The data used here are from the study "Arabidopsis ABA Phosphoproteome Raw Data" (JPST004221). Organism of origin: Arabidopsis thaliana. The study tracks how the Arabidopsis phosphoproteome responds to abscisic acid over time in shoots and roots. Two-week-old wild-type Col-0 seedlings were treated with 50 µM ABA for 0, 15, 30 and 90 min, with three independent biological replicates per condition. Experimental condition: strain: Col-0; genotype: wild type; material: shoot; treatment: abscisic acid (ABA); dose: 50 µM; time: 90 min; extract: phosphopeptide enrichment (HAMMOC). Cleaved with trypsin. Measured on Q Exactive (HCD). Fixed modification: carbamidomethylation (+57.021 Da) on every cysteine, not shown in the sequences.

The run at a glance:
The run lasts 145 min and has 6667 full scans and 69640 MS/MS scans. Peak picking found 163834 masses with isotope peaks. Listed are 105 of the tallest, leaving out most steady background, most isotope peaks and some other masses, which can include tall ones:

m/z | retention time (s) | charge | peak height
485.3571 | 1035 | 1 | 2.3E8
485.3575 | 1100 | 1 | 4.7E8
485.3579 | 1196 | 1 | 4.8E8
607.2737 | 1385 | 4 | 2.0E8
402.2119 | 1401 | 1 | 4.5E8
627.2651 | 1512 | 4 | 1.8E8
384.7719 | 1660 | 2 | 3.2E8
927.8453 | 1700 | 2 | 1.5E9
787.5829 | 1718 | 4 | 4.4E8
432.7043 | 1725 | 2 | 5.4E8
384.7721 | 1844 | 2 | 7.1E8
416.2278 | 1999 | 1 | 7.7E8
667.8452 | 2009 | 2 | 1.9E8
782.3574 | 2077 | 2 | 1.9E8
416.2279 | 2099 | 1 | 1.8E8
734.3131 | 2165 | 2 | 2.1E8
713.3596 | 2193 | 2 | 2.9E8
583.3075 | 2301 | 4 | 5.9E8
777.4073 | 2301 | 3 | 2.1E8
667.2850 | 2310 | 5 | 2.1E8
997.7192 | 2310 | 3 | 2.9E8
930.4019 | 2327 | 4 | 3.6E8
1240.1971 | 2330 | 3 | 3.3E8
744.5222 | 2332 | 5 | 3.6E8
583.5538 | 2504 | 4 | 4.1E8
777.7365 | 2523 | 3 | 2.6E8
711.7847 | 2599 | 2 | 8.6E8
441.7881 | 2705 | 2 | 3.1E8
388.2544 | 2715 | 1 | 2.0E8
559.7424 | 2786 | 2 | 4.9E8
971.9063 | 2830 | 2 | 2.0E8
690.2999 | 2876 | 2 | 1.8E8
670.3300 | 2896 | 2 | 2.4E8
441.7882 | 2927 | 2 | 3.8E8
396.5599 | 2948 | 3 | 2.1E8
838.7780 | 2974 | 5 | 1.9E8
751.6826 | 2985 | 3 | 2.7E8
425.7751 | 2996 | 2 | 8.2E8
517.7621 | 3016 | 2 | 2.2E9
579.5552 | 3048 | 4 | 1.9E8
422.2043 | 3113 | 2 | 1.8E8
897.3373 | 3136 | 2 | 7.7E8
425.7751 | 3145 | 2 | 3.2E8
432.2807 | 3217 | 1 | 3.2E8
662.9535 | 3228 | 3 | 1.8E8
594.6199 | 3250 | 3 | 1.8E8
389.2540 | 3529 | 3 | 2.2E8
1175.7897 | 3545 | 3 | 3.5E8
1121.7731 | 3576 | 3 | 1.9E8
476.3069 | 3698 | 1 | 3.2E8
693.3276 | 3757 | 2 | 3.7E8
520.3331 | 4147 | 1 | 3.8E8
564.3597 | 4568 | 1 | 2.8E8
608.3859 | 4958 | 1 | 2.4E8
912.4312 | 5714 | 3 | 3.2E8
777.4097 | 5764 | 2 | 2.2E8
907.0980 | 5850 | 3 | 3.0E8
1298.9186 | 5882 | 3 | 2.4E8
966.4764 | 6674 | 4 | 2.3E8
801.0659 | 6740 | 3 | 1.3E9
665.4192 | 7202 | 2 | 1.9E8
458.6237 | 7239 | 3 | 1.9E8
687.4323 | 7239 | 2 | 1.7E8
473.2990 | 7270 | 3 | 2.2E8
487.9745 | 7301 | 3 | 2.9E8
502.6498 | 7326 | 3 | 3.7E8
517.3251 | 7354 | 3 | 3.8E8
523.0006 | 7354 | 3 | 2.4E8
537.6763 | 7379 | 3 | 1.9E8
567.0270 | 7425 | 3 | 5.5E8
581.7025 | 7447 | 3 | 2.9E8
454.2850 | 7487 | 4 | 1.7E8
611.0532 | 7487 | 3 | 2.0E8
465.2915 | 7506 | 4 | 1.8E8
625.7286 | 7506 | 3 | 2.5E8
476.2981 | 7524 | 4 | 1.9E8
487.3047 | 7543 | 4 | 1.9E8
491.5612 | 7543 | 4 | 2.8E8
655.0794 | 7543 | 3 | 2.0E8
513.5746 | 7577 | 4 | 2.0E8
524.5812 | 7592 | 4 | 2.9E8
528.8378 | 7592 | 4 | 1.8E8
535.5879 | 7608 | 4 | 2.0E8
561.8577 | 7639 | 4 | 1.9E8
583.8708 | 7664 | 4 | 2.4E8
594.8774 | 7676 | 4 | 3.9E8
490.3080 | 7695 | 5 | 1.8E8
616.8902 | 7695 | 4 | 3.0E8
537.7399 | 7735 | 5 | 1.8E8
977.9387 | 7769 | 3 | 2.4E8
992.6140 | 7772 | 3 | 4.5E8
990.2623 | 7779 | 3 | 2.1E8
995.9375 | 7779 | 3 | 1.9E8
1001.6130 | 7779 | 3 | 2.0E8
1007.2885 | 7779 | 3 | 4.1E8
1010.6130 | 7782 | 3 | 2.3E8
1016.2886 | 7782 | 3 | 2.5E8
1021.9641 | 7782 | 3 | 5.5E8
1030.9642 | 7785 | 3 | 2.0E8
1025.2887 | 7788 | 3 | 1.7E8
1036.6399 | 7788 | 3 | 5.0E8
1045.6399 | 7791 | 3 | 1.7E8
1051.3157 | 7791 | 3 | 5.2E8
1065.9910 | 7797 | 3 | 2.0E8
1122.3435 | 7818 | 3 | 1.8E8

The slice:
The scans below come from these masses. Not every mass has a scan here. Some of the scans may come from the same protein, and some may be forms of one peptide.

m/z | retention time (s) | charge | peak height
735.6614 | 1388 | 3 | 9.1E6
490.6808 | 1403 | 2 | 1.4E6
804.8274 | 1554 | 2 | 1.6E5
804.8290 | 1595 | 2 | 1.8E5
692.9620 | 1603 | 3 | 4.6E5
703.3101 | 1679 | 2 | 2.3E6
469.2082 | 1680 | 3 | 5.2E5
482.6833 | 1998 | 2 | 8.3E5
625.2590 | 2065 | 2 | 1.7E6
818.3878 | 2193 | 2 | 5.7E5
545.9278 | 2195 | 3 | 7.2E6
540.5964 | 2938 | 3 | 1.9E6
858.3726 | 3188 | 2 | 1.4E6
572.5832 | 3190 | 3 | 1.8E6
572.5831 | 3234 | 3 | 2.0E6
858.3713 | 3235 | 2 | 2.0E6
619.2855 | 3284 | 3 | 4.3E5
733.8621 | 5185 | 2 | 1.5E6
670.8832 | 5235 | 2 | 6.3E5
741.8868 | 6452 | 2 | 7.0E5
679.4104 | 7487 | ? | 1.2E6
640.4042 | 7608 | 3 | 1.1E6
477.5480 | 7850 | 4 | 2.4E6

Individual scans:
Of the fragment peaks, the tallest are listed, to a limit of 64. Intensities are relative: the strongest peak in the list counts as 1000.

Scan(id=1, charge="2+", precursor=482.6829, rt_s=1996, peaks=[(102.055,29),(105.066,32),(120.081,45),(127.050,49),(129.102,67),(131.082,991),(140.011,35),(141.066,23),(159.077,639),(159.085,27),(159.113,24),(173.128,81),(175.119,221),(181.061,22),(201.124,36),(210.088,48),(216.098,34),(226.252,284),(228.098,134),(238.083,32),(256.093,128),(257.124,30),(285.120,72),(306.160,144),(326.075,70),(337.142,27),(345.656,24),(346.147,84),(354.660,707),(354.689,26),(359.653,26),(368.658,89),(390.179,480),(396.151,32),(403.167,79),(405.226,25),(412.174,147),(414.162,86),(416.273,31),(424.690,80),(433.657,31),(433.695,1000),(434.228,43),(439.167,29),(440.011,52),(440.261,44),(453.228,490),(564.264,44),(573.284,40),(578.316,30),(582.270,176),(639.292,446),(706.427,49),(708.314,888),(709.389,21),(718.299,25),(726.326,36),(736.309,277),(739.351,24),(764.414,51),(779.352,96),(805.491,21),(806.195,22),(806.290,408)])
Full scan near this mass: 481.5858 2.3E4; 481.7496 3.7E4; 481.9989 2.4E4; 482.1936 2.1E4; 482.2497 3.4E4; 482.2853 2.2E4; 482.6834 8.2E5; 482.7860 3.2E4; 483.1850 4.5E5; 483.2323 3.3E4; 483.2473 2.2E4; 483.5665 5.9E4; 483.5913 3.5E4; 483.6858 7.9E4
Best candidate: SAS(+79.97)GEFMR
Match probability: 99%
Protein: Uncharacterized protein At4g26450 (At4g26450, P0CB21)
Peak assignments: 433.695: p-H3PO4²⁺, 131.082: a2, 708.314: y6-H3PO4, 354.660: y6-H3PO4²⁺, 159.077: b2, 453.228: y3, 390.179: y7-H3PO4²⁺, 639.292: y5, 806.290: y6, 175.119: y1, 582.270: y4, 306.160: y2, 228.098: b3-H3PO4, 779.352: y7-H3PO4, 414.162: b5-H3PO4, 285.120: b4-H3PO4, 326.075: b3, 120.081: imm(F), 564.264: y4-H2O, 439.167: y7²⁺, 102.055: imm(E), 141.066: b2-H2O

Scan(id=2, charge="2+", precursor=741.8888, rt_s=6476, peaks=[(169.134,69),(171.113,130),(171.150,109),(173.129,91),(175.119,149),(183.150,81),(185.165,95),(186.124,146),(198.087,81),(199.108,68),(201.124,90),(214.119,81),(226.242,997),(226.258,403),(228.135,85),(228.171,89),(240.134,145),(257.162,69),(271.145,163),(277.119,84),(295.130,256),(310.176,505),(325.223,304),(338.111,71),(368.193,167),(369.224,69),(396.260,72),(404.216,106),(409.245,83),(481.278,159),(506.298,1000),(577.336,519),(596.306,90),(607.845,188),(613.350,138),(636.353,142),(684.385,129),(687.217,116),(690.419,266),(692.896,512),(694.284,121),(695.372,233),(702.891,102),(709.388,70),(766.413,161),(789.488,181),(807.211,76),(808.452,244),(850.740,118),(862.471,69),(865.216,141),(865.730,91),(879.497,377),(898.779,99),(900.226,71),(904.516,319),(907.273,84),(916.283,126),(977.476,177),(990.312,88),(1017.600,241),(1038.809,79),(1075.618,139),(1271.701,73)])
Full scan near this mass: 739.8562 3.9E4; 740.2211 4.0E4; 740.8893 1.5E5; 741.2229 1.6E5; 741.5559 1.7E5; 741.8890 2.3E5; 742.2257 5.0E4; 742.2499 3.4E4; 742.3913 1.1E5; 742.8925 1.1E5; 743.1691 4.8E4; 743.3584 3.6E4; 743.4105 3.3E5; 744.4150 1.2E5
Best candidate: LGS(+79.97)QLDVLAPVKY
Match probability: 90%
Protein: Large ribosomal subunit protein uL13z (RPL13AA, Q9SFU1) (or a close relative)
Peak assignments: 506.298: y4, 577.336: y5, 692.896: p-H3PO4²⁺, 310.176: y2, 879.497: b9-H3PO4, 904.516: y8, 325.223: PVK internal, 690.419: y6, 808.452: b8-H3PO4, 1017.600: y9, 695.372: b7-H3PO4, 607.845: y11-H3PO4²⁺, 789.488: y7, 977.476: b9, 368.193: b4-H3PO4, 481.278: b5-H3PO4, 240.134: b3-H3PO4, 636.353: y12-H3PO4²⁺, 1075.618: b11-H3PO4, 171.113: b2, 694.284: b6, 596.306: b6-H3PO4, 228.171: VK internal, 409.245: y3, 1271.701: y12-H3PO4, 396.260: APVK internal, 338.111: b3

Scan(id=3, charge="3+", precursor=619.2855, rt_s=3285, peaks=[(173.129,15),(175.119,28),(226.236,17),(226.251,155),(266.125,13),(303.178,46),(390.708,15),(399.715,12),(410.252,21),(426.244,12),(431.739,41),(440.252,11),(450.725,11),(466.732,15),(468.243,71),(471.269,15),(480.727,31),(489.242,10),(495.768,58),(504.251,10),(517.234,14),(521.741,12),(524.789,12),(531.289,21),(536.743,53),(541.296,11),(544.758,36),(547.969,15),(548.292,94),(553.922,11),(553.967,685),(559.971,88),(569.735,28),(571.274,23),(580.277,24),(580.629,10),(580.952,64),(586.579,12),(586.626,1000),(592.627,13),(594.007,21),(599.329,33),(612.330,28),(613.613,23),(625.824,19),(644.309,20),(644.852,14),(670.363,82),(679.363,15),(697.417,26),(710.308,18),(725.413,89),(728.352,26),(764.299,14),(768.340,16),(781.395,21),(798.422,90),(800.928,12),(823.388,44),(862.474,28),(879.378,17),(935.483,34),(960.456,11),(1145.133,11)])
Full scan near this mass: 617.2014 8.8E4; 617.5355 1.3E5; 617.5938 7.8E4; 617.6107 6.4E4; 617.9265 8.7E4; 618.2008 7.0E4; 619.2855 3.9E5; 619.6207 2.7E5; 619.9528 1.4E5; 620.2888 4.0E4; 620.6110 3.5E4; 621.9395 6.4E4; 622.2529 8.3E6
Best candidate: RALS(+79.97)MAIHQAQVS(+79.97)QR
Match probability: 99%
Protein: Putative methylesterase 12, chloroplastic (MES12, Q940H7)
Peak assignments: 586.626: p-H3PO4³⁺, 798.422: y7-H3PO4, 725.413: b7-H3PO4, 670.363: y6-H3PO4, 468.243: y8-H3PO4²⁺, 495.768: b9-H3PO4²⁺, 303.178: y2, 823.388: b7, 431.739: b8-H3PO4²⁺, 544.758: b9²⁺, 935.483: y8-H3PO4, 599.329: y5-H3PO4, 480.727: b8²⁺, 862.474: b8-H3PO4, 175.119: y1, 612.330: b6-H3PO4, 728.352: b13-H3PO4²⁺, 580.277: b10²⁺, 613.613: p-NH3³⁺, 571.274: b10-H2O²⁺, 410.252: b4-H3PO4, 531.289: b10-H3PO4²⁺, 644.309: b11²⁺, 625.824: y11-H3PO4²⁺, 710.308: b6, 879.378: y7-NH3, 768.340: y6, 471.269: y4-H3PO4, 644.852: b12-H3PO4²⁺, 517.234: y8²⁺, 266.125: HQ internal, 524.789: y9-H3PO4²⁺, 399.715: y7-H3PO4²⁺, 960.456: b8, 541.296: b5-H3PO4

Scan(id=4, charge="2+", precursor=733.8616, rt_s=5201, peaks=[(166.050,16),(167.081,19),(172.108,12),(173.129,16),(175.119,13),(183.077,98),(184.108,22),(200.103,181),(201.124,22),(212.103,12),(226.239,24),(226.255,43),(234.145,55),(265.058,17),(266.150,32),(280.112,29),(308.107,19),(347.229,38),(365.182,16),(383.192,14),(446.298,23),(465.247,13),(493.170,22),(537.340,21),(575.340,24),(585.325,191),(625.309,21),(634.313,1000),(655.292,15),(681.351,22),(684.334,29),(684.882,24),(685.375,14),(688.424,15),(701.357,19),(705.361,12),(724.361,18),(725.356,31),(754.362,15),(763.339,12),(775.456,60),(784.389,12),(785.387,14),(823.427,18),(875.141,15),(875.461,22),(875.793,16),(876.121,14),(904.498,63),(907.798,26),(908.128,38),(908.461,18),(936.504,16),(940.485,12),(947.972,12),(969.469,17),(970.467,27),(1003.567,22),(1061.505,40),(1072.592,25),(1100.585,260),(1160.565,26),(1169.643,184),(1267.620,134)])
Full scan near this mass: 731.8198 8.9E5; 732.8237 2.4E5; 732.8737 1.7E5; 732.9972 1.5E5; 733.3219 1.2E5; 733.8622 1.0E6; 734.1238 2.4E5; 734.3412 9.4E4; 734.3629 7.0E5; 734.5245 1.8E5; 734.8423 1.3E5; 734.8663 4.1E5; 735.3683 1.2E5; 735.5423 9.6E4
Best candidate: AQPS(+79.97)VESLEVLSK
Match probability: 99%
Protein: Monodehydroascorbate reductase 2 (MDAR2, Q93WJ8)
Peak assignments: 634.313: y11²⁺, 585.325: y11-H3PO4²⁺, 1169.643: y11-H3PO4, 200.103: b2, 1267.620: y11, 183.077: b2-NH3, 904.498: y8, 775.456: y7, 234.145: y2, 347.229: y3, 1072.592: y10-H3PO4, 575.340: y5, 446.298: y4, 201.124: SL internal, 493.170: PS(+79.97)VE internal, 1003.567: y9, 625.309: y11-H2O²⁺, 265.058: PS(+79.97) internal, 173.129: SL-CO internal, 688.424: y6, 465.247: b5-H3PO4, 172.108: a2

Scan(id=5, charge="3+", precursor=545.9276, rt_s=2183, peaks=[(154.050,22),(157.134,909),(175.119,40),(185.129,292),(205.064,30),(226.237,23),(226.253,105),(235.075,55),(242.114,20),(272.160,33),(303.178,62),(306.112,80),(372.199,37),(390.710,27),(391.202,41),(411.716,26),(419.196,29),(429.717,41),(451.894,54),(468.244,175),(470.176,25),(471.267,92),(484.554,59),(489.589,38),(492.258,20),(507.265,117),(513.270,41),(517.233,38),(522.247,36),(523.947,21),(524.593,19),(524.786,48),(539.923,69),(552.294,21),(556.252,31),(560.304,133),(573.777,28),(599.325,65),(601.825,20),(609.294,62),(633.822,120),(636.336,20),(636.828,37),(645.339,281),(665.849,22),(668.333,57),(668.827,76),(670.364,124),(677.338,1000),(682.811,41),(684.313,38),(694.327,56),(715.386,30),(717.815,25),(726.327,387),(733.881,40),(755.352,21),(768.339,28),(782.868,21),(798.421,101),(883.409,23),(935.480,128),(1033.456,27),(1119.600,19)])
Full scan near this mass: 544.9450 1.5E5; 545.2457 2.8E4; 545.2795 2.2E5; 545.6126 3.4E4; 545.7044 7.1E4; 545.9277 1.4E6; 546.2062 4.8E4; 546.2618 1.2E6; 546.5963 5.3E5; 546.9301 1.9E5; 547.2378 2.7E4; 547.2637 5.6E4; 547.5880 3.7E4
Compared with scan 3, this peptide measures about 220.07 Da lighter. The peaks in common include scan 3's y1, y2, y6 and y8²⁺.
Best candidate: ALSM(+15.99)AIHQAQVS(+79.97)QR
Match probability: 99%
Protein: Putative methylesterase 12, chloroplastic (MES12, Q940H7)
Peak assignments: 677.338: y12-H3PO4²⁺, 157.134: a2, 726.327: y12²⁺, 185.129: b2, 468.244: y8-H3PO4²⁺, 560.304: y10-H3PO4²⁺, 935.480: y8-H3PO4, 670.364: y6-H3PO4, 633.822: y11-H3PO4²⁺, 798.421: y7-H3PO4, 471.267: y4-H3PO4, 306.112: SM(+15.99)A internal, 539.923: p-H2O³⁺, 599.325: y5-H3PO4, 609.294: y10²⁺, 303.178: y2, 484.554: y12³⁺, 694.327: y12-CH4SO²⁺, 235.075: SM(+15.99) internal, 524.786: y9-H3PO4²⁺, 682.811: y11²⁺, 513.270: p-H3PO4³⁺, 391.202: a4, 175.119: y1, 733.881: y13-H3PO4²⁺, 517.233: y8²⁺, 372.199: y3-H3PO4, 522.247: y13³⁺, 272.160: b3, 419.196: b4, 768.339: y6, 573.777: y9²⁺, 1033.456: y8, 717.815: y12-NH3²⁺, 470.176: y3, 782.868: y13²⁺, 1119.600: y10-H3PO4, 524.593: p-CH4SO³⁺

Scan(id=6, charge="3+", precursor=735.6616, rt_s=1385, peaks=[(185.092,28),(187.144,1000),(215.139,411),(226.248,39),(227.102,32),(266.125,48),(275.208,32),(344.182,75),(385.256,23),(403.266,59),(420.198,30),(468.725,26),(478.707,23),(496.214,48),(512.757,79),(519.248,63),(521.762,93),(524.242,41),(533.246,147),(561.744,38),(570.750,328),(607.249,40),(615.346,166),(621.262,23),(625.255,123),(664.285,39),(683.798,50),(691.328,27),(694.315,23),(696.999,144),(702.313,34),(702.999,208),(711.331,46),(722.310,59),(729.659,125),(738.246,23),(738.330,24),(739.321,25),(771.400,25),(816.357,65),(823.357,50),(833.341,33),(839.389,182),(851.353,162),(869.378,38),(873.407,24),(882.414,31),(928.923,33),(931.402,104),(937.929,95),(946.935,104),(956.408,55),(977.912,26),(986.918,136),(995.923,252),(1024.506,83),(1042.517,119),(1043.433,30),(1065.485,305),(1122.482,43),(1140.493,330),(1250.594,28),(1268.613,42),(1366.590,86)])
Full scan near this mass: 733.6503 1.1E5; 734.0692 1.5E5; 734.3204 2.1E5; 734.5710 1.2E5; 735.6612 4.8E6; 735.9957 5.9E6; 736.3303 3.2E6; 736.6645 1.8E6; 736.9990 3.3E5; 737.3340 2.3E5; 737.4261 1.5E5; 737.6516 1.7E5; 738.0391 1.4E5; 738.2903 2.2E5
Best candidate: TLETEHQPEPSSSS(+79.97)PDQKK
Match probability: 85%
Other contenders: TLETEHQPEPSSS(+79.97)SPDQKK (10%)
The doubt is over which residue is modified.
Protein: GEM-like protein 5 (At5g13200, Q9LYV6)
Peak assignments, assuming the first: 187.144: a2, 215.139: b2, 1140.493: y10, 570.750: y10²⁺, 1065.485: b9, 995.923: y17²⁺, 702.999: p-H3PO4³⁺, 839.389: b7, 615.346: y5, 533.246: b9²⁺, 986.918: y17-H2O²⁺, 729.659: p-H2O³⁺, 1042.517: y10-H3PO4, 946.935: y17-H3PO4²⁺, 931.402: y16²⁺, 521.762: y10-H3PO4²⁺, 1366.590: y12, 344.182: b3, 816.357: y14²⁺, 403.266: y3, 956.408: y8, 683.798: y12²⁺, 496.214: TEHQ internal, 266.125: HQ internal, 711.331: b6, 1122.482: y10-H2O, 1268.613: y12-H3PO4, 524.242: b9-H2O²⁺, 664.285: y17³⁺, 869.378: y7, 561.744: y10-H2O²⁺, 227.102: PE internal, 275.208: y2, 882.414: y16-H3PO4²⁺, 1043.433: y9, 420.198: b7²⁺, 185.092: PS internal, 468.725: b8²⁺, 739.321: y13-NH3²⁺, 771.400: y7-H3PO4, 478.707: y8²⁺, 385.256: y3-H2O

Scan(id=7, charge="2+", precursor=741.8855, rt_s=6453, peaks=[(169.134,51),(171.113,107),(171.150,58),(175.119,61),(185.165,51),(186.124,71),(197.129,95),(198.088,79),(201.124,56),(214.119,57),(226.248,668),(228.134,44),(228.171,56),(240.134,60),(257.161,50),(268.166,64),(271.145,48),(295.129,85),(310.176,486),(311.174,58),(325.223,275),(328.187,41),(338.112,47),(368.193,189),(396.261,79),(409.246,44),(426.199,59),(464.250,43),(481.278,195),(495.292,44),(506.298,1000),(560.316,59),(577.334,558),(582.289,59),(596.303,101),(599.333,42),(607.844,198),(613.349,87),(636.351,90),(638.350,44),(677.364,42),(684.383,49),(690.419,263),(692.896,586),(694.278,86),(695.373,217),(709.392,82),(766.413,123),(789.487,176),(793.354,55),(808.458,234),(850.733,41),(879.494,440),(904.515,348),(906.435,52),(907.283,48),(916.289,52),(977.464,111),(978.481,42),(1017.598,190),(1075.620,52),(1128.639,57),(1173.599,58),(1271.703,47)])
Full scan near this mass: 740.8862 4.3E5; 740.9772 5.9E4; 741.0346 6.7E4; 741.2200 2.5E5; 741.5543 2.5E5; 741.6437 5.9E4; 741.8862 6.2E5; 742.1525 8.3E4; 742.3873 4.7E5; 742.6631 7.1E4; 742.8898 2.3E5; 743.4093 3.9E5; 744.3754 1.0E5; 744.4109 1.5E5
The same precursor as scan 2 and at about the same time. Recurring here: that scan's y2, y3, y4, y5, y6, y7, y8 and y9.
Best candidate: LGS(+79.97)QLDVLAPVKY
Match probability: 99%
Protein: Large ribosomal subunit protein uL13z (RPL13AA, Q9SFU1) (or a close relative)
Peak assignments: 506.298: y4, 692.896: p-H3PO4²⁺, 577.334: y5, 310.176: y2, 879.494: b9-H3PO4, 904.515: y8, 325.223: PVK internal, 690.419: y6, 808.458: b8-H3PO4, 695.373: b7-H3PO4, 607.844: y11-H3PO4²⁺, 481.278: b5-H3PO4, 1017.598: y9, 368.193: b4-H3PO4, 789.487: y7, 977.464: b9, 171.113: b2, 596.303: b6-H3PO4, 197.129: PV internal, 636.351: y12-H3PO4²⁺, 694.278: b6, 396.261: APVK internal, 268.166: APV internal, 240.134: b3-H3PO4, 1173.599: b11, 1128.639: y10-NH3, 228.171: VK internal, 793.354: b7, 1075.620: b11-H3PO4, 906.435: b8, 169.134: PV-CO internal, 1271.703: y12-H3PO4, 338.112: b3, 409.246: y3, 328.187: LDV internal

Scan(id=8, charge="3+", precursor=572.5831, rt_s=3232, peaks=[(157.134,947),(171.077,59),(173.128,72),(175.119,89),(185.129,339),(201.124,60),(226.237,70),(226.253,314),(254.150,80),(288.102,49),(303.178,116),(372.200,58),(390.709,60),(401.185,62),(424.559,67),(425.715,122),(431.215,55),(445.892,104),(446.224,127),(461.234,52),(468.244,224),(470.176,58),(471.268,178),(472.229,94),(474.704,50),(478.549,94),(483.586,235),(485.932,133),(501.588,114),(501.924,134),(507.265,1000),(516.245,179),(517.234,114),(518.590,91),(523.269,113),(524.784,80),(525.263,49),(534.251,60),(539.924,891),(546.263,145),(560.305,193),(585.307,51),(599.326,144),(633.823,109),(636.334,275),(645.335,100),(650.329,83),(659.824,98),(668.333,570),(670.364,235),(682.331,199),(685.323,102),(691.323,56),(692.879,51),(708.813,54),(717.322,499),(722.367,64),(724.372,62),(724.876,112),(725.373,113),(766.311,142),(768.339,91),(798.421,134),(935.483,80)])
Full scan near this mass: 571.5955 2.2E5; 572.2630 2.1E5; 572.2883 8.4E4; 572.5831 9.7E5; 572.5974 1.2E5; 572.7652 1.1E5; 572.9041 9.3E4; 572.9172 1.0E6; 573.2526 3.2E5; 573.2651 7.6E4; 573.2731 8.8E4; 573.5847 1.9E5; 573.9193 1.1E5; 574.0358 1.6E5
Against scan 5, this peptide measures about 79.97 Da heavier. Shared peaks include that scan's b2, y1, y2, y3, y6 and y8²⁺. Shifted by that mass, divided by the ion's charge: that scan's y12²⁺ to 766.311.
Best candidate: ALS(+79.97)M(+15.99)AIHQAQVS(+79.97)QR
Match probability: 99%
Protein: Putative methylesterase 12, chloroplastic (MES12, Q940H7)
Peak assignments: 157.134: a2, 539.924: p-H3PO4³⁺, 717.322: y12-H3PO4²⁺, 185.129: b2, 670.364: y6-H3PO4, 468.244: y8-H3PO4²⁺, 560.305: y10-H3PO4²⁺, 471.268: y4-H3PO4, 599.326: y5-H3PO4, 766.311: y12²⁺, 798.421: y7-H3PO4, 425.715: b8-H3PO4²⁺, 303.178: y2, 517.234: y8²⁺, 633.823: y11-H3PO4²⁺, 768.339: y6, 175.119: y1, 524.784: y9-H3PO4²⁺, 935.483: y8-H3PO4, 254.150: b3-H3PO4, 722.367: b7-H3PO4, 401.185: b4-H3PO4, 470.176: y3, 372.200: y3-H3PO4, 461.234: b9-H3PO4²⁺, 585.307: b6-H3PO4, 474.704: b8²⁺, 525.263: b10-H3PO4²⁺

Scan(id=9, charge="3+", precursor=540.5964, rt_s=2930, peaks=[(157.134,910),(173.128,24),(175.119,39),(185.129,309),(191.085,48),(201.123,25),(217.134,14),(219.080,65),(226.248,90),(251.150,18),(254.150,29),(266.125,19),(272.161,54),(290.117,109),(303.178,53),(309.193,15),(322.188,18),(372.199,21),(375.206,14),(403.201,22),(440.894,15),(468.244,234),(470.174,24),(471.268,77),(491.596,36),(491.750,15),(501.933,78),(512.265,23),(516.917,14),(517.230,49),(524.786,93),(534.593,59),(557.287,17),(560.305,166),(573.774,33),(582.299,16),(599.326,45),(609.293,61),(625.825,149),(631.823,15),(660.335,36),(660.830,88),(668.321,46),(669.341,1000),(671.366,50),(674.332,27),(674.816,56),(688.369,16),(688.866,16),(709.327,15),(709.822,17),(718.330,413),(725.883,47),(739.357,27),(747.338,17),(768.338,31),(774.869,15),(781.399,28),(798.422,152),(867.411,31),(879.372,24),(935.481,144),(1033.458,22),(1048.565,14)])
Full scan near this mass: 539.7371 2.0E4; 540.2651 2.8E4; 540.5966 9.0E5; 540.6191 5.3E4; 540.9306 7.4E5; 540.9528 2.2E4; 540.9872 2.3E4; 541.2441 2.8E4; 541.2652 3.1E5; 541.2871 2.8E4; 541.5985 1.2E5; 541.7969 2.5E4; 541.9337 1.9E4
Compared with scan 5, the neutral mass is about 15.99 Da lighter. The peaks in common include that scan's y1, y2, y3, y6, y8, y8²⁺, y9²⁺ and y10²⁺. Shifted by that mass, divided by the ion's charge: that scan's b4 to 403.201, y11²⁺ to 674.816, y12²⁺ to 718.330, y13²⁺ to 774.869, y13³⁺ to 516.917.
Best candidate: ALSMAIHQAQVS(+79.97)QR
Match probability: 99%
Protein: Putative methylesterase 12, chloroplastic (MES12, Q940H7)
Peak assignments: 669.341: y12-H3PO4²⁺, 157.134: a2, 718.330: y12²⁺, 185.129: b2, 468.244: y8-H3PO4²⁺, 560.305: y10-H3PO4²⁺, 798.422: y7-H3PO4, 625.825: y11-H3PO4²⁺, 935.481: y8-H3PO4, 290.117: SMA internal, 524.786: y9-H3PO4²⁺, 471.268: y4-H3PO4, 219.080: SM internal, 609.293: y10²⁺, 534.593: p-H2O³⁺, 674.816: y11²⁺, 272.161: b3, 303.178: y2, 517.230: y8²⁺, 191.085: SM-CO internal, 725.883: y13-H3PO4²⁺, 599.326: y5-H3PO4, 175.119: y1, 573.774: y9²⁺, 768.338: y6, 254.150: b3-H2O, 201.123: LS internal, 173.128: LS-CO internal, 470.174: y3, 879.372: y7-NH3, 403.201: b4, 1033.458: y8, 372.199: y3-H3PO4, 266.125: HQ internal, 322.188: AIH internal, 251.150: IH internal, 709.822: y12-NH3²⁺, 709.327: y12-H2O²⁺, 774.869: y13²⁺, 375.206: a4, 1048.565: y9-H3PO4, 516.917: y13³⁺

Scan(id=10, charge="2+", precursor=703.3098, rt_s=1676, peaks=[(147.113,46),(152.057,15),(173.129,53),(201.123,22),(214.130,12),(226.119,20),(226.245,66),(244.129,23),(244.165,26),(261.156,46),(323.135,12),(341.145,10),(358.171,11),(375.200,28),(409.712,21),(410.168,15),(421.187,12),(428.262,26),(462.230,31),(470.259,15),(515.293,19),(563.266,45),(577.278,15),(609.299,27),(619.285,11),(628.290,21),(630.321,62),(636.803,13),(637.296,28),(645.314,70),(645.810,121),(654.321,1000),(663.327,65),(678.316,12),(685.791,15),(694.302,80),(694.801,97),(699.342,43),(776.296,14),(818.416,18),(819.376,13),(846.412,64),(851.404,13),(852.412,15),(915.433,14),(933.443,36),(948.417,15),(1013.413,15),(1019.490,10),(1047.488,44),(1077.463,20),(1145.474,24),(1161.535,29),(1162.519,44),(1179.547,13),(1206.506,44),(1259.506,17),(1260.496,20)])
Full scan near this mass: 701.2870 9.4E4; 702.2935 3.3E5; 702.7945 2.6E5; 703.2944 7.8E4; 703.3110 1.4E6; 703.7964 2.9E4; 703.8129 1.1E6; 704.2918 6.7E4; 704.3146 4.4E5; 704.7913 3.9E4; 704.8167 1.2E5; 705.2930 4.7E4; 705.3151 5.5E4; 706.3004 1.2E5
Best candidate: RGTLSDS(+79.97)FSNNK
Match probability: 99%
Protein: Putative methylesterase 12, chloroplastic (MES12, Q940H7)
Peak assignments: 654.321: p-H3PO4²⁺, 694.801: p-NH3²⁺, 694.302: p-H2O²⁺, 846.412: b8-H3PO4, 630.321: b6, 173.129: LS-CO internal, 147.113: y1, 261.156: y2, 1047.488: b10-H3PO4, 699.342: b7-H3PO4, 933.443: b9-H3PO4, 462.230: y4, 1161.535: b11-H3PO4, 375.200: y3, 609.299: y5, 428.262: b4, 244.129: y2-NH3, 201.123: LS internal, 515.293: b5, 1259.506: b11, 1013.413: b9-H2O, 776.296: y6, 214.130: b2, 678.316: y6-H3PO4, 358.171: y3-NH3

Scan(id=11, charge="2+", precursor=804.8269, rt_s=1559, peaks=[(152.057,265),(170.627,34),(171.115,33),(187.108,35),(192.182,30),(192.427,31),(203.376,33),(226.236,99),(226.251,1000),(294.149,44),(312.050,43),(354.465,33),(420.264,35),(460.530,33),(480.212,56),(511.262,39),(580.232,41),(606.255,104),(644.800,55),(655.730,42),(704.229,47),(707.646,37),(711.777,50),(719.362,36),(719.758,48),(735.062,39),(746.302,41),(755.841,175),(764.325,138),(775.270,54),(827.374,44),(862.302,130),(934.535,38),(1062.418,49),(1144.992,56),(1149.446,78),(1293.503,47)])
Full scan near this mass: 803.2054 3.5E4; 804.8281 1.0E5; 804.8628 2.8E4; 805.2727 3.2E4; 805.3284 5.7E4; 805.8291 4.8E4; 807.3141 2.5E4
Best candidate: VSEGSSSLSAGS(+79.97)GEM(+15.99)K
Match probability: 99%
Protein: Uncharacterized protein At4g26450 (At4g26450, P0CB21)
Peak assignments: 755.841: p-H3PO4²⁺, 764.325: y8-H3PO4, 862.302: y8, 606.255: y6-H3PO4, 1149.446: y11, 480.212: y4, 775.270: y7, 711.777: y14²⁺, 1062.418: y10, 704.229: y6, 1293.503: y13, 294.149: y2, 187.108: b2

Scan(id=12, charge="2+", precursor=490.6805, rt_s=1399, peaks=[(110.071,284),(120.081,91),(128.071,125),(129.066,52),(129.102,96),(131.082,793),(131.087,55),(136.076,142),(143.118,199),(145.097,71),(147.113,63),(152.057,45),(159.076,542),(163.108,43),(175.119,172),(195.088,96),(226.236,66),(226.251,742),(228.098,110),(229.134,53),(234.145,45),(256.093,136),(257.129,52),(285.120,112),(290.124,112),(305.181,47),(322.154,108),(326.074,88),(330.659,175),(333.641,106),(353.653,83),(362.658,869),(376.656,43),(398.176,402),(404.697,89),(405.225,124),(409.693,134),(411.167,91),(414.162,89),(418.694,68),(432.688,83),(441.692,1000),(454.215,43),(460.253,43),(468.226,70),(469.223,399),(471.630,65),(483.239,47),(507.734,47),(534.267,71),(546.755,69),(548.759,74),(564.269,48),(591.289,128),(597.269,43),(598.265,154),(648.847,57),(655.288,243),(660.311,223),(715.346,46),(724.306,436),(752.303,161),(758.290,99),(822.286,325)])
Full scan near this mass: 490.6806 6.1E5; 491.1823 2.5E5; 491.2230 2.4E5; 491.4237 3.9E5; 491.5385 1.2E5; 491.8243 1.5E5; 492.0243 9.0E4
Compared with scan 1, the neutral mass is about 16.00 Da heavier. Recurring here: scan 1's b2, b3 and y1. Shifted by that mass: scan 1's y2 to 322.154, y3 to 469.223, y4 to 598.265, y5 to 655.288, y6 to 822.286.
Best candidate: SAS(+79.97)GEFM(+15.99)R
Match probability: 99%
Protein: Uncharacterized protein At4g26450 (At4g26450, P0CB21)
Peak assignments: 441.692: p-H3PO4²⁺, 362.658: y6-H3PO4²⁺, 131.082: a2, 159.076: b2, 724.306: y6-H3PO4, 398.176: y7-H3PO4²⁺, 469.223: y3, 822.286: y6, 655.288: y5, 175.119: y1, 598.265: y4, 591.289: y5-CH4SO, 405.225: y3-CH4SO, 285.120: b4-H3PO4, 228.098: b3-H3PO4, 322.154: y2, 758.290: y6-CH4SO, 120.081: imm(F), 414.162: b5-H3PO4, 326.074: b3, 534.267: y4-CH4SO

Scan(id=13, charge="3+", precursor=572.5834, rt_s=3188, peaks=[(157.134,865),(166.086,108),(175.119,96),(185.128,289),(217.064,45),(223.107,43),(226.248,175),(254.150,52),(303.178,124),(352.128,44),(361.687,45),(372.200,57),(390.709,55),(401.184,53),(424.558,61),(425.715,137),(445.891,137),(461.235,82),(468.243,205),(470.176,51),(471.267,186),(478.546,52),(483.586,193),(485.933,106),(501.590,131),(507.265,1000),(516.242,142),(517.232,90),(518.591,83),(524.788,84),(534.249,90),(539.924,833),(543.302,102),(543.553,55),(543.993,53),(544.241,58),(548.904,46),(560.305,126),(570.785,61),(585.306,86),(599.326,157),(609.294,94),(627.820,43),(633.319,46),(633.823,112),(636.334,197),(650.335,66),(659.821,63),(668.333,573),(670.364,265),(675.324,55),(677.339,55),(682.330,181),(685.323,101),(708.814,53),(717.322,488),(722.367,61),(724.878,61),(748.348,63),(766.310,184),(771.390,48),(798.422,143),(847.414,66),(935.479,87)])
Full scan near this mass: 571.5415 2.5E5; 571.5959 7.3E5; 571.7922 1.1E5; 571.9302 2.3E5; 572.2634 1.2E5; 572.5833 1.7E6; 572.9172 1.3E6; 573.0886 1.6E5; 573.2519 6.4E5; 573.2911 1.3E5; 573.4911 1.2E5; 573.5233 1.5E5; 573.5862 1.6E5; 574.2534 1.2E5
The same precursor as scan 8. Shared peaks include that scan's b2, y1, y2, y3, y8²⁺ and y12²⁺.
Best candidate: ALS(+79.97)M(+15.99)AIHQAQVS(+79.97)QR
Match probability: 99%
Protein: Putative methylesterase 12, chloroplastic (MES12, Q940H7)
Peak assignments: 157.134: a2, 539.924: p-H3PO4³⁺, 717.322: y12-H3PO4²⁺, 185.128: b2, 670.364: y6-H3PO4, 468.243: y8-H3PO4²⁺, 471.267: y4-H3PO4, 766.310: y12²⁺, 599.326: y5-H3PO4, 798.422: y7-H3PO4, 425.715: b8-H3PO4²⁺, 560.305: y10-H3PO4²⁺, 303.178: y2, 633.823: y11-H3PO4²⁺, 175.119: y1, 609.294: y10²⁺, 517.232: y8²⁺, 935.479: y8-H3PO4, 585.306: b6-H3PO4, 524.788: y9-H3PO4²⁺, 461.235: b9-H3PO4²⁺, 722.367: b7-H3PO4, 372.200: y3-H3PO4, 401.184: b4-H3PO4, 254.150: b3-H3PO4, 470.176: y3, 548.904: y13³⁺, 361.687: b7-H3PO4²⁺, 352.128: b3

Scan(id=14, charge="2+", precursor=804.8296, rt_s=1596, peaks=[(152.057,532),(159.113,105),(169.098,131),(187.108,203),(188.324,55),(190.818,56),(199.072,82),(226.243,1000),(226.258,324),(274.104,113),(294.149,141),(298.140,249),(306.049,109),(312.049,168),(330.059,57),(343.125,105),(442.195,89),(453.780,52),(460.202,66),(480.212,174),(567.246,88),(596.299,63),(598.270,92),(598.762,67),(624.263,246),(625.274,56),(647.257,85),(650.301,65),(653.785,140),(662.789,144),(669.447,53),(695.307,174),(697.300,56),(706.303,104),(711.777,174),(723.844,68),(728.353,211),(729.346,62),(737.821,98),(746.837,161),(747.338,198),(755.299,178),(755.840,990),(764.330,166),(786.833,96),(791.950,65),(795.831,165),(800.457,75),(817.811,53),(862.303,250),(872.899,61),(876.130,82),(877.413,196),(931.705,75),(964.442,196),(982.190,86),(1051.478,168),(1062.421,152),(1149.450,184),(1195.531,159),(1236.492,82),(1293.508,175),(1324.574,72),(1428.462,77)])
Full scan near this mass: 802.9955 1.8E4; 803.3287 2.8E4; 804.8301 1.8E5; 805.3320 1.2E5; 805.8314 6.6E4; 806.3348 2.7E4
Same precursor as scan 11. A modification may sit on another residue here, which would move the fragments between the two sites. Shared peaks include scan 11's b2, y2, y4, y8, y10, y11, y13 and y14²⁺.
Best candidate: VSEGSSSLS(+79.97)AGSGEM(+15.99)K
Match probability: 99%
Protein: Uncharacterized protein At4g26450 (At4g26450, P0CB21)
Peak assignments: 755.840: p-H3PO4²⁺, 862.303: y8, 298.140: b3-H2O, 624.263: y6, 187.108: b2, 877.413: y9-H3PO4, 964.442: y10-H3PO4, 1149.450: y11, 755.299: y15²⁺, 1293.508: y13, 695.307: y7, 711.777: y14²⁺, 480.212: y4, 1051.478: y11-H3PO4, 764.330: y8-H3PO4, 795.831: p-H2O²⁺, 1195.531: y13-H3PO4, 1062.421: y10, 662.789: y14-H3PO4²⁺, 294.149: y2, 169.098: b2-H2O, 274.104: SEG internal, 159.113: a2, 706.303: y15-H3PO4²⁺, 598.270: y13-H3PO4²⁺, 442.195: b5-H2O, 567.246: y5, 647.257: y13²⁺, 1236.492: y12, 1324.574: y14-H3PO4, 460.202: b5, 729.346: b8-H2O

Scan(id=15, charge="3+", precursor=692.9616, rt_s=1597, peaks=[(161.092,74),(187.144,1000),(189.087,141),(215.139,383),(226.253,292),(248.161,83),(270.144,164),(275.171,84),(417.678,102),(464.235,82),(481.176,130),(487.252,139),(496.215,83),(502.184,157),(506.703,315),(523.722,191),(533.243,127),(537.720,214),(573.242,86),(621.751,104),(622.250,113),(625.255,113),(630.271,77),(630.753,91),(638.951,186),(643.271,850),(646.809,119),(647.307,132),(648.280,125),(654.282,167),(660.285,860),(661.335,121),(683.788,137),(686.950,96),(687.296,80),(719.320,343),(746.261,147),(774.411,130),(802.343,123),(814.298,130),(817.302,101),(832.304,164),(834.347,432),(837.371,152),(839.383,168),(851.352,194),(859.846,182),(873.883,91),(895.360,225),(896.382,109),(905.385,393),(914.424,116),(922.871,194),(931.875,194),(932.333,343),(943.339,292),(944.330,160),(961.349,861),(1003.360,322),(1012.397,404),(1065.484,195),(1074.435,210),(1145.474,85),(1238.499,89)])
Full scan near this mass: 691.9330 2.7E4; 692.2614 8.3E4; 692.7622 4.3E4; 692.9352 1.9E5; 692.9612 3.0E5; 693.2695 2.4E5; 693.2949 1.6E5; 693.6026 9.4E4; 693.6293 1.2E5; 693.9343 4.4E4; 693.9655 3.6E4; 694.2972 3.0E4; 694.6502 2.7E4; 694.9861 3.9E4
Best candidate: TLETEHQPEPSSSS(+79.97)PDQK
Match probability: 35%
Other contenders: TLETEHQPEPSS(+79.97)SSPDQK (25%); TLETEHQPEPSSS(+79.97)SPDQK (15%); TLETEHQPEPS(+79.97)SSSPDQK (10%)
The doubt is over which residue is modified.
Protein: GEM-like protein 5 (At5g13200, Q9LYV6)
Peak assignments, assuming the first: 187.144: a2, 660.285: b12-NH3²⁺, 1012.397: y9, 215.139: b2, 506.703: y9²⁺, 1065.484: b9, 931.875: y16²⁺, 922.871: y16-H2O²⁺, 839.383: b7, 487.252: y4, 533.243: b9²⁺, 914.424: y9-H3PO4, 1238.499: y11, 275.171: y2, 496.215: TEHQ internal

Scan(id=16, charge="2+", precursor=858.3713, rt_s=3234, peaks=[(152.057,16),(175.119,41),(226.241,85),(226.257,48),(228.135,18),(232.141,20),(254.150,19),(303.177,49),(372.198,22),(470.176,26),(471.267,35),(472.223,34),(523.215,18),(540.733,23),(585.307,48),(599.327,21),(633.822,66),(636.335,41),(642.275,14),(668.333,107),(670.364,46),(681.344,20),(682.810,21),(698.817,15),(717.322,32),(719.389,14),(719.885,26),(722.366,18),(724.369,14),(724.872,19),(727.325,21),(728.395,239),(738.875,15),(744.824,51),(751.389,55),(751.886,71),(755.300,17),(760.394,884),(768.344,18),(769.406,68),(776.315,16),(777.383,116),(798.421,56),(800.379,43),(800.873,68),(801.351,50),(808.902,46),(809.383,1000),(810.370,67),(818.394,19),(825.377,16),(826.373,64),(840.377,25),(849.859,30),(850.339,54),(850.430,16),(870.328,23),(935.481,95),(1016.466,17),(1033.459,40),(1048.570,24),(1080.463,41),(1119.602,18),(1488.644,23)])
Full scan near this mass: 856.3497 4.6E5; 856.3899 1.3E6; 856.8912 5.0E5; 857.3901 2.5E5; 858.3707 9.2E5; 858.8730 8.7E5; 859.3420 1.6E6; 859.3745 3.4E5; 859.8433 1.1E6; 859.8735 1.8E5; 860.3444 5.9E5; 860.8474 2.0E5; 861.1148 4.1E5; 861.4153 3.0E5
The same neutral mass as scan 13, at another charge. The peaks in common include that scan's y1, y2 and y3.
Best candidate: ALS(+79.97)M(+15.99)AIHQAQVS(+79.97)QR
Match probability: 99%
Protein: Putative methylesterase 12, chloroplastic (MES12, Q940H7)
Peak assignments: 809.383: p-H3PO4²⁺, 935.481: y8-H3PO4, 633.822: y11-H3PO4²⁺, 826.373: p-CH4SO²⁺, 798.421: y7-H3PO4, 303.177: y2, 585.307: b6-H3PO4, 670.364: y6-H3PO4, 175.119: y1, 1033.459: y8, 471.267: y4-H3PO4, 472.223: b5-H3PO4, 717.322: y12-H3PO4²⁺, 849.859: p-NH3²⁺, 470.176: y3, 1048.570: y9-H3PO4, 372.198: y3-H3PO4, 682.810: y11²⁺, 599.327: y5-H3PO4, 254.150: b3-H3PO4, 722.366: b7-H3PO4, 768.344: y6, 1119.602: y10-H3PO4, 228.135: QV internal, 850.430: b8-H3PO4

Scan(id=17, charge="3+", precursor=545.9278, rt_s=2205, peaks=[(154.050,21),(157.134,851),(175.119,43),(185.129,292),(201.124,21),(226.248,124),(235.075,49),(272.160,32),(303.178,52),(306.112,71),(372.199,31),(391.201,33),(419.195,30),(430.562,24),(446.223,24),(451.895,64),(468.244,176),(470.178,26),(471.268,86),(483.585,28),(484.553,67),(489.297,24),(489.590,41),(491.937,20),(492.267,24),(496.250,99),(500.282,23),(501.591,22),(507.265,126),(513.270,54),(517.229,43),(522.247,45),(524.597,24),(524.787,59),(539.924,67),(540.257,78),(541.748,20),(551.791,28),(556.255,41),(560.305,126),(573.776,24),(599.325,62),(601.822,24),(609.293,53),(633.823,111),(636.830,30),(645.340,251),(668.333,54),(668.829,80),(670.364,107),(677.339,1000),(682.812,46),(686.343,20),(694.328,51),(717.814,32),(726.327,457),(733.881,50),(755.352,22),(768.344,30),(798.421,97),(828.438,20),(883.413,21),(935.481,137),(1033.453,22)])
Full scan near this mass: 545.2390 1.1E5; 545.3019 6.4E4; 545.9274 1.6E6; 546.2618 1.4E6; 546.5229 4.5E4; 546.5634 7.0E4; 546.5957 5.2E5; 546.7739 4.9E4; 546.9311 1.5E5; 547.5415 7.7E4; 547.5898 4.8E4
Same precursor as scan 5 and at about the same time. Shared peaks include that scan's y8, y8²⁺, y9²⁺, y10²⁺, y11²⁺, y12²⁺, y12³⁺ and y13³⁺.
Best candidate: ALSM(+15.99)AIHQAQVS(+79.97)QR
Match probability: 99%
Protein: Putative methylesterase 12, chloroplastic (MES12, Q940H7)
Peak assignments: 677.339: y12-H3PO4²⁺, 157.134: a2, 726.327: y12²⁺, 185.129: b2, 468.244: y8-H3PO4²⁺, 935.481: y8-H3PO4, 560.305: y10-H3PO4²⁺, 633.823: y11-H3PO4²⁺, 670.364: y6-H3PO4, 798.421: y7-H3PO4, 471.268: y4-H3PO4, 540.257: p-NH3³⁺, 306.112: SM(+15.99)A internal, 484.553: y12³⁺, 539.924: p-H2O³⁺, 599.325: y5-H3PO4, 524.787: y9-H3PO4²⁺, 513.270: p-H3PO4³⁺, 609.293: y10²⁺, 303.178: y2, 694.328: y12-CH4SO²⁺, 733.881: y13-H3PO4²⁺, 235.075: SM(+15.99) internal, 682.812: y11²⁺, 522.247: y13³⁺, 175.119: y1, 517.229: y8²⁺, 391.201: a4, 717.814: y12-NH3²⁺, 272.160: b3, 372.199: y3-H3PO4, 768.344: y6, 419.195: b4, 470.178: y3, 524.597: p-CH4SO³⁺, 573.776: y9²⁺, 1033.453: y8, 201.124: LS internal

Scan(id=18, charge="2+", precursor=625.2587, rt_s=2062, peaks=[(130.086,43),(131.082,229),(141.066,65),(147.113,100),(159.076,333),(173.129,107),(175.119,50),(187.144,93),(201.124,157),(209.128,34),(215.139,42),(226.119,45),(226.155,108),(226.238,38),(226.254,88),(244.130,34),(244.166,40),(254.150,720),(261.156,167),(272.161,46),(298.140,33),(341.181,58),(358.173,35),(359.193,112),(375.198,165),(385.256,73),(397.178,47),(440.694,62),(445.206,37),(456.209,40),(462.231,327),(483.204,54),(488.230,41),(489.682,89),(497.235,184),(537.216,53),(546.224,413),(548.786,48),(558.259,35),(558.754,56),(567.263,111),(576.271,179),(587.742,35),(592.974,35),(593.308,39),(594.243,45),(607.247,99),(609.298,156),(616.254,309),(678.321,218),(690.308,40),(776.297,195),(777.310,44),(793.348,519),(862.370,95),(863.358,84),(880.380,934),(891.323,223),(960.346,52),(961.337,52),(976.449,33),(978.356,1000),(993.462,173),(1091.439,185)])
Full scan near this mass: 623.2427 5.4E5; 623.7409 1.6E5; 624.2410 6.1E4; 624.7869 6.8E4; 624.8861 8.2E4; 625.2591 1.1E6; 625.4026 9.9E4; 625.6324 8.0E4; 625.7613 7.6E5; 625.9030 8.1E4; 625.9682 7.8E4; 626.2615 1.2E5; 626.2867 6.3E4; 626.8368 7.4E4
Relative to scan 10, this peptide measures about 156.10 Da lighter. Shared peaks include that scan's y1, y2, y3, y4, y5 and y6. Moved by the same mass: scan 10's b4 to 272.161 (b3 here), b5 to 359.193 (b4 here).
Best candidate: GTLSDS(+79.97)FSNNK
Match probability: 99%
Protein: Putative methylesterase 12, chloroplastic (MES12, Q940H7)
Peak assignments: 978.356: y8, 880.380: y8-H3PO4, 254.150: b3-H2O, 793.348: y7-H3PO4, 546.224: y9²⁺, 159.076: b2, 462.231: y4, 616.254: p-H2O²⁺, 131.082: a2, 891.323: y7, 678.321: y6-H3PO4, 776.297: y6, 1091.439: y9, 497.235: y9-H3PO4²⁺, 576.271: p-H3PO4²⁺, 993.462: y9-H3PO4, 261.156: y2, 375.198: y3, 201.124: LS internal, 609.298: y5, 359.193: b4, 173.129: LS-CO internal, 147.113: y1, 187.144: TL-CO internal, 489.682: y8²⁺, 141.066: b2-H2O, 440.694: y8-H3PO4²⁺, 341.181: b4-H2O, 537.216: y9-H2O²⁺, 961.337: y8-NH3, 960.346: y8-H2O, 397.178: y7-H3PO4²⁺, 272.161: b3, 130.086: y1-NH3, 215.139: TL internal, 690.308: b7-H3PO4, 456.209: b5-H2O, 244.166: a3, 445.206: y4-NH3, 587.742: y10-H2O²⁺, 358.173: y3-NH3, 244.130: y2-NH3

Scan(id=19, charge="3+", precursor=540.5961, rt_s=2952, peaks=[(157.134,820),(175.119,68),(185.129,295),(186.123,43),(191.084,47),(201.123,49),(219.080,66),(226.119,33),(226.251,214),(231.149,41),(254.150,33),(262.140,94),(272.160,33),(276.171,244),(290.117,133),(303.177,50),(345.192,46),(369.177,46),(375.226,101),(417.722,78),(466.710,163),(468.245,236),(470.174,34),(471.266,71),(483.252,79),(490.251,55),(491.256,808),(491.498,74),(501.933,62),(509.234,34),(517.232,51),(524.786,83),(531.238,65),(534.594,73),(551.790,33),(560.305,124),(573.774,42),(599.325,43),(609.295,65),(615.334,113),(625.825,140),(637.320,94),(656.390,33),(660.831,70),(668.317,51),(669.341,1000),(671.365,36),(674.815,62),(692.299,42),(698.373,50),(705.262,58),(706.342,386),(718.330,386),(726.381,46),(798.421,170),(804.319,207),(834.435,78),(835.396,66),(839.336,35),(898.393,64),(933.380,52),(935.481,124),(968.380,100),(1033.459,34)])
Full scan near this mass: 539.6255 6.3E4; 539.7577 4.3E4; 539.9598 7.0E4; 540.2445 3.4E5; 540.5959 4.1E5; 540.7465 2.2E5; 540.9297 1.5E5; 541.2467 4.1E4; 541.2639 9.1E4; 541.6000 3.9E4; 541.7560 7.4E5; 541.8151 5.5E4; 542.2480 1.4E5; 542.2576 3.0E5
The same precursor as scan 9 and at about the same time. Shared peaks include that scan's y2, y3, y8, y8²⁺, y9²⁺, y10²⁺, y11²⁺ and y12²⁺.
Best candidate: ALSMAIHQAQVS(+79.97)QR
Match probability: 99%
Protein: Putative methylesterase 12, chloroplastic (MES12, Q940H7)
Peak assignments: 669.341: y12-H3PO4²⁺, 157.134: a2, 718.330: y12²⁺, 185.129: b2, 468.245: y8-H3PO4²⁺, 798.421: y7-H3PO4, 625.825: y11-H3PO4²⁺, 290.117: SMA internal, 935.481: y8-H3PO4, 560.305: y10-H3PO4²⁺, 524.786: y9-H3PO4²⁺, 834.435: b8-H2O, 417.722: b8-H2O²⁺, 534.594: p-H2O³⁺, 471.266: y4-H3PO4, 175.119: y1, 219.080: SM internal, 609.295: y10²⁺, 674.815: y11²⁺, 517.232: y8²⁺, 303.177: y2, 201.123: LS internal, 191.084: SM-CO internal, 599.325: y5-H3PO4, 573.774: y9²⁺, 470.174: y3, 1033.459: y8, 272.160: b3, 254.150: b3-H2O

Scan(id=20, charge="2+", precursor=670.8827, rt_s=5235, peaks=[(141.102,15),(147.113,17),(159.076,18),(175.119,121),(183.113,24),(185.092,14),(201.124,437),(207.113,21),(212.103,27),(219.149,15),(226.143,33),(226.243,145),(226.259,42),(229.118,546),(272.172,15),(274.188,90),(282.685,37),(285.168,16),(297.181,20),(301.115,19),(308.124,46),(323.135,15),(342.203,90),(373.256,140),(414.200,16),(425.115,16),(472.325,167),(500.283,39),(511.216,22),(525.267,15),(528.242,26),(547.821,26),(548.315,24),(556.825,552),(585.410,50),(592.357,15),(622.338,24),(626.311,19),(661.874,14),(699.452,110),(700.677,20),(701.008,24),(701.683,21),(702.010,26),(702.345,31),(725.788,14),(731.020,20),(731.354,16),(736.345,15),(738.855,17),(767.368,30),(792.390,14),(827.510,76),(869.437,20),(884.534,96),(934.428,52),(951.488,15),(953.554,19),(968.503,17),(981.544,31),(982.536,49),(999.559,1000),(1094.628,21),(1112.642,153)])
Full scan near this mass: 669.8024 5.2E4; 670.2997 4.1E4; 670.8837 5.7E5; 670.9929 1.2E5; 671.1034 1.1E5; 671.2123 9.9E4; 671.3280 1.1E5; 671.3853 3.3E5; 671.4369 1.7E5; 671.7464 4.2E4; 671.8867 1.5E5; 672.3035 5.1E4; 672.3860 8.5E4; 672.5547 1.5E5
Best candidate: DLLN(+0.98)GQNIVVVR
Match probability: 99%
Protein: Large ribosomal subunit protein uL13z (RPL13AA, Q9SFU1)
Peak assignments: 999.559: y9, 556.825: y10²⁺, 229.118: b2, 201.124: a2, 472.325: y4, 1112.642: y10, 373.256: y3, 175.119: y1, 699.452: y6, 884.534: y8, 274.188: y2, 342.203: b3, 827.510: y7, 585.410: y5, 982.536: y9-NH3, 500.283: y9²⁺, 548.315: y10-NH3²⁺, 869.437: b8, 301.115: N(+0.98)GQ internal, 968.503: b9, 414.200: LN(+0.98)GQ internal, 661.874: p-H2O²⁺

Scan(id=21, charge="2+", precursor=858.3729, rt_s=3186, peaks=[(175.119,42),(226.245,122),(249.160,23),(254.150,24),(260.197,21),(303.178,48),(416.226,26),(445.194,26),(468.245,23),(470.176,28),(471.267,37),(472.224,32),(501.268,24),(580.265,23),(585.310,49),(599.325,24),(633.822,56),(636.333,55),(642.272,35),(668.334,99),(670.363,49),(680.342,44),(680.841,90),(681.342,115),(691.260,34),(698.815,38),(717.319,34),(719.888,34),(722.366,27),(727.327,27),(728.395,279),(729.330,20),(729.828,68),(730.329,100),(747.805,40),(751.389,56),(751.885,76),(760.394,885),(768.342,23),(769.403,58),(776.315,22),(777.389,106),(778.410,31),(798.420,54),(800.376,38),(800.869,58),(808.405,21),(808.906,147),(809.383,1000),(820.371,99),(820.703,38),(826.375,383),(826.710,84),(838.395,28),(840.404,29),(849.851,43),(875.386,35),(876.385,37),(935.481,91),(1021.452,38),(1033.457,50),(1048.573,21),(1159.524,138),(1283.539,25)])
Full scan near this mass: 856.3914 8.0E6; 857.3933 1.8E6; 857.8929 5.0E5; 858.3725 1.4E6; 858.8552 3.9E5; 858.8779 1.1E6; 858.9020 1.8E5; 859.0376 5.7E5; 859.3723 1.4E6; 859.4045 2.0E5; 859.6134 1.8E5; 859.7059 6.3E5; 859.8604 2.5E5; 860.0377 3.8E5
Same neutral mass as scan 13, at another charge and at about the same time. Shared peaks include that scan's y1, y2 and y3.
Best candidate: ALS(+79.97)M(+15.99)AIHQAQVS(+79.97)QR
Match probability: 99%
Protein: Putative methylesterase 12, chloroplastic (MES12, Q940H7)
Peak assignments: 809.383: p-H3PO4²⁺, 826.375: p-CH4SO²⁺, 935.481: y8-H3PO4, 633.822: y11-H3PO4²⁺, 798.420: y7-H3PO4, 1033.457: y8, 585.310: b6-H3PO4, 670.363: y6-H3PO4, 303.178: y2, 849.851: p-NH3²⁺, 175.119: y1, 471.267: y4-H3PO4, 717.319: y12-H3PO4²⁺, 472.224: b5-H3PO4, 470.176: y3, 722.366: b7-H3PO4, 254.150: b3-H3PO4, 599.325: y5-H3PO4, 468.245: y8-H3PO4²⁺, 768.342: y6, 1048.573: y9-H3PO4

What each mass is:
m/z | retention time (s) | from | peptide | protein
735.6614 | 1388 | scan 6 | TLETEHQPEPSSSS(+79.97)PDQKK (site uncertain) | At5g13200
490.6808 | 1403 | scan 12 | SAS(+79.97)GEFM(+15.99)R | At4g26450
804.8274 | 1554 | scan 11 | VSEGSSSLSAGS(+79.97)GEM(+15.99)K | At4g26450
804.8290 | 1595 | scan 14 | VSEGSSSLS(+79.97)AGSGEM(+15.99)K | At4g26450
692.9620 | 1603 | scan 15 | TLETEHQPEPSSSS(+79.97)PDQK (site uncertain) | At5g13200
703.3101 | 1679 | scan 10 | RGTLSDS(+79.97)FSNNK | MES12
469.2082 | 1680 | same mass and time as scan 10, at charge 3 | RGTLSDS(+79.97)FSNNK | MES12
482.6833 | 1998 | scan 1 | SAS(+79.97)GEFMR | At4g26450
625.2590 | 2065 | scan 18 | GTLSDS(+79.97)FSNNK | MES12
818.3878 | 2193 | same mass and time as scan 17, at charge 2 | ALSM(+15.99)AIHQAQVS(+79.97)QR | MES12
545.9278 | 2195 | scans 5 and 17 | ALSM(+15.99)AIHQAQVS(+79.97)QR | MES12
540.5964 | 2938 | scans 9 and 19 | ALSMAIHQAQVS(+79.97)QR | MES12
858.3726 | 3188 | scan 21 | ALS(+79.97)M(+15.99)AIHQAQVS(+79.97)QR | MES12
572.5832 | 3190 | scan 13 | ALS(+79.97)M(+15.99)AIHQAQVS(+79.97)QR | MES12
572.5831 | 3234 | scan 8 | ALS(+79.97)M(+15.99)AIHQAQVS(+79.97)QR | MES12
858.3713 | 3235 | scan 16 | ALS(+79.97)M(+15.99)AIHQAQVS(+79.97)QR | MES12
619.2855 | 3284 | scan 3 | RALS(+79.97)MAIHQAQVS(+79.97)QR | MES12
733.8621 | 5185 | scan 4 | AQPS(+79.97)VESLEVLSK | MDAR2
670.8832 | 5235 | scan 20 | DLLN(+0.98)GQNIVVVR | RPL13AA
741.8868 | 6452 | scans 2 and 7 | LGS(+79.97)QLDVLAPVKY | RPL13AA (or a close relative)
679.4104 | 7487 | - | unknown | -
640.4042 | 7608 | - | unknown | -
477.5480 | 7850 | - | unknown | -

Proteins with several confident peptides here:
- Scans 1, 11, 12 and 14: 2 peptides of Uncharacterized protein At4g26450 (At4g26450, P0CB21). These scans cover residues 212-219 and 262-277 of its 708 residues.
- Scans 2, 7 and 20: 2 peptides of Large ribosomal subunit protein uL13z (RPL13AA, Q9SFU1). These scans cover residues 31-42 and 194-206 of its 206 residues. 1 of the peptides could also come from a close relative.
- Scans 3, 5, 8, 9, 10, 13, 16, 17, 18, 19 and 21: 4 peptides of Putative methylesterase 12, chloroplastic (MES12, Q940H7). These scans cover residues 44-58 and 74-85 of its 349 residues.
- Scans 6 and 15: 2 peptides of GEM-like protein 5 (At5g13200, Q9LYV6). These scans cover residues 20-38 of its 272 residues.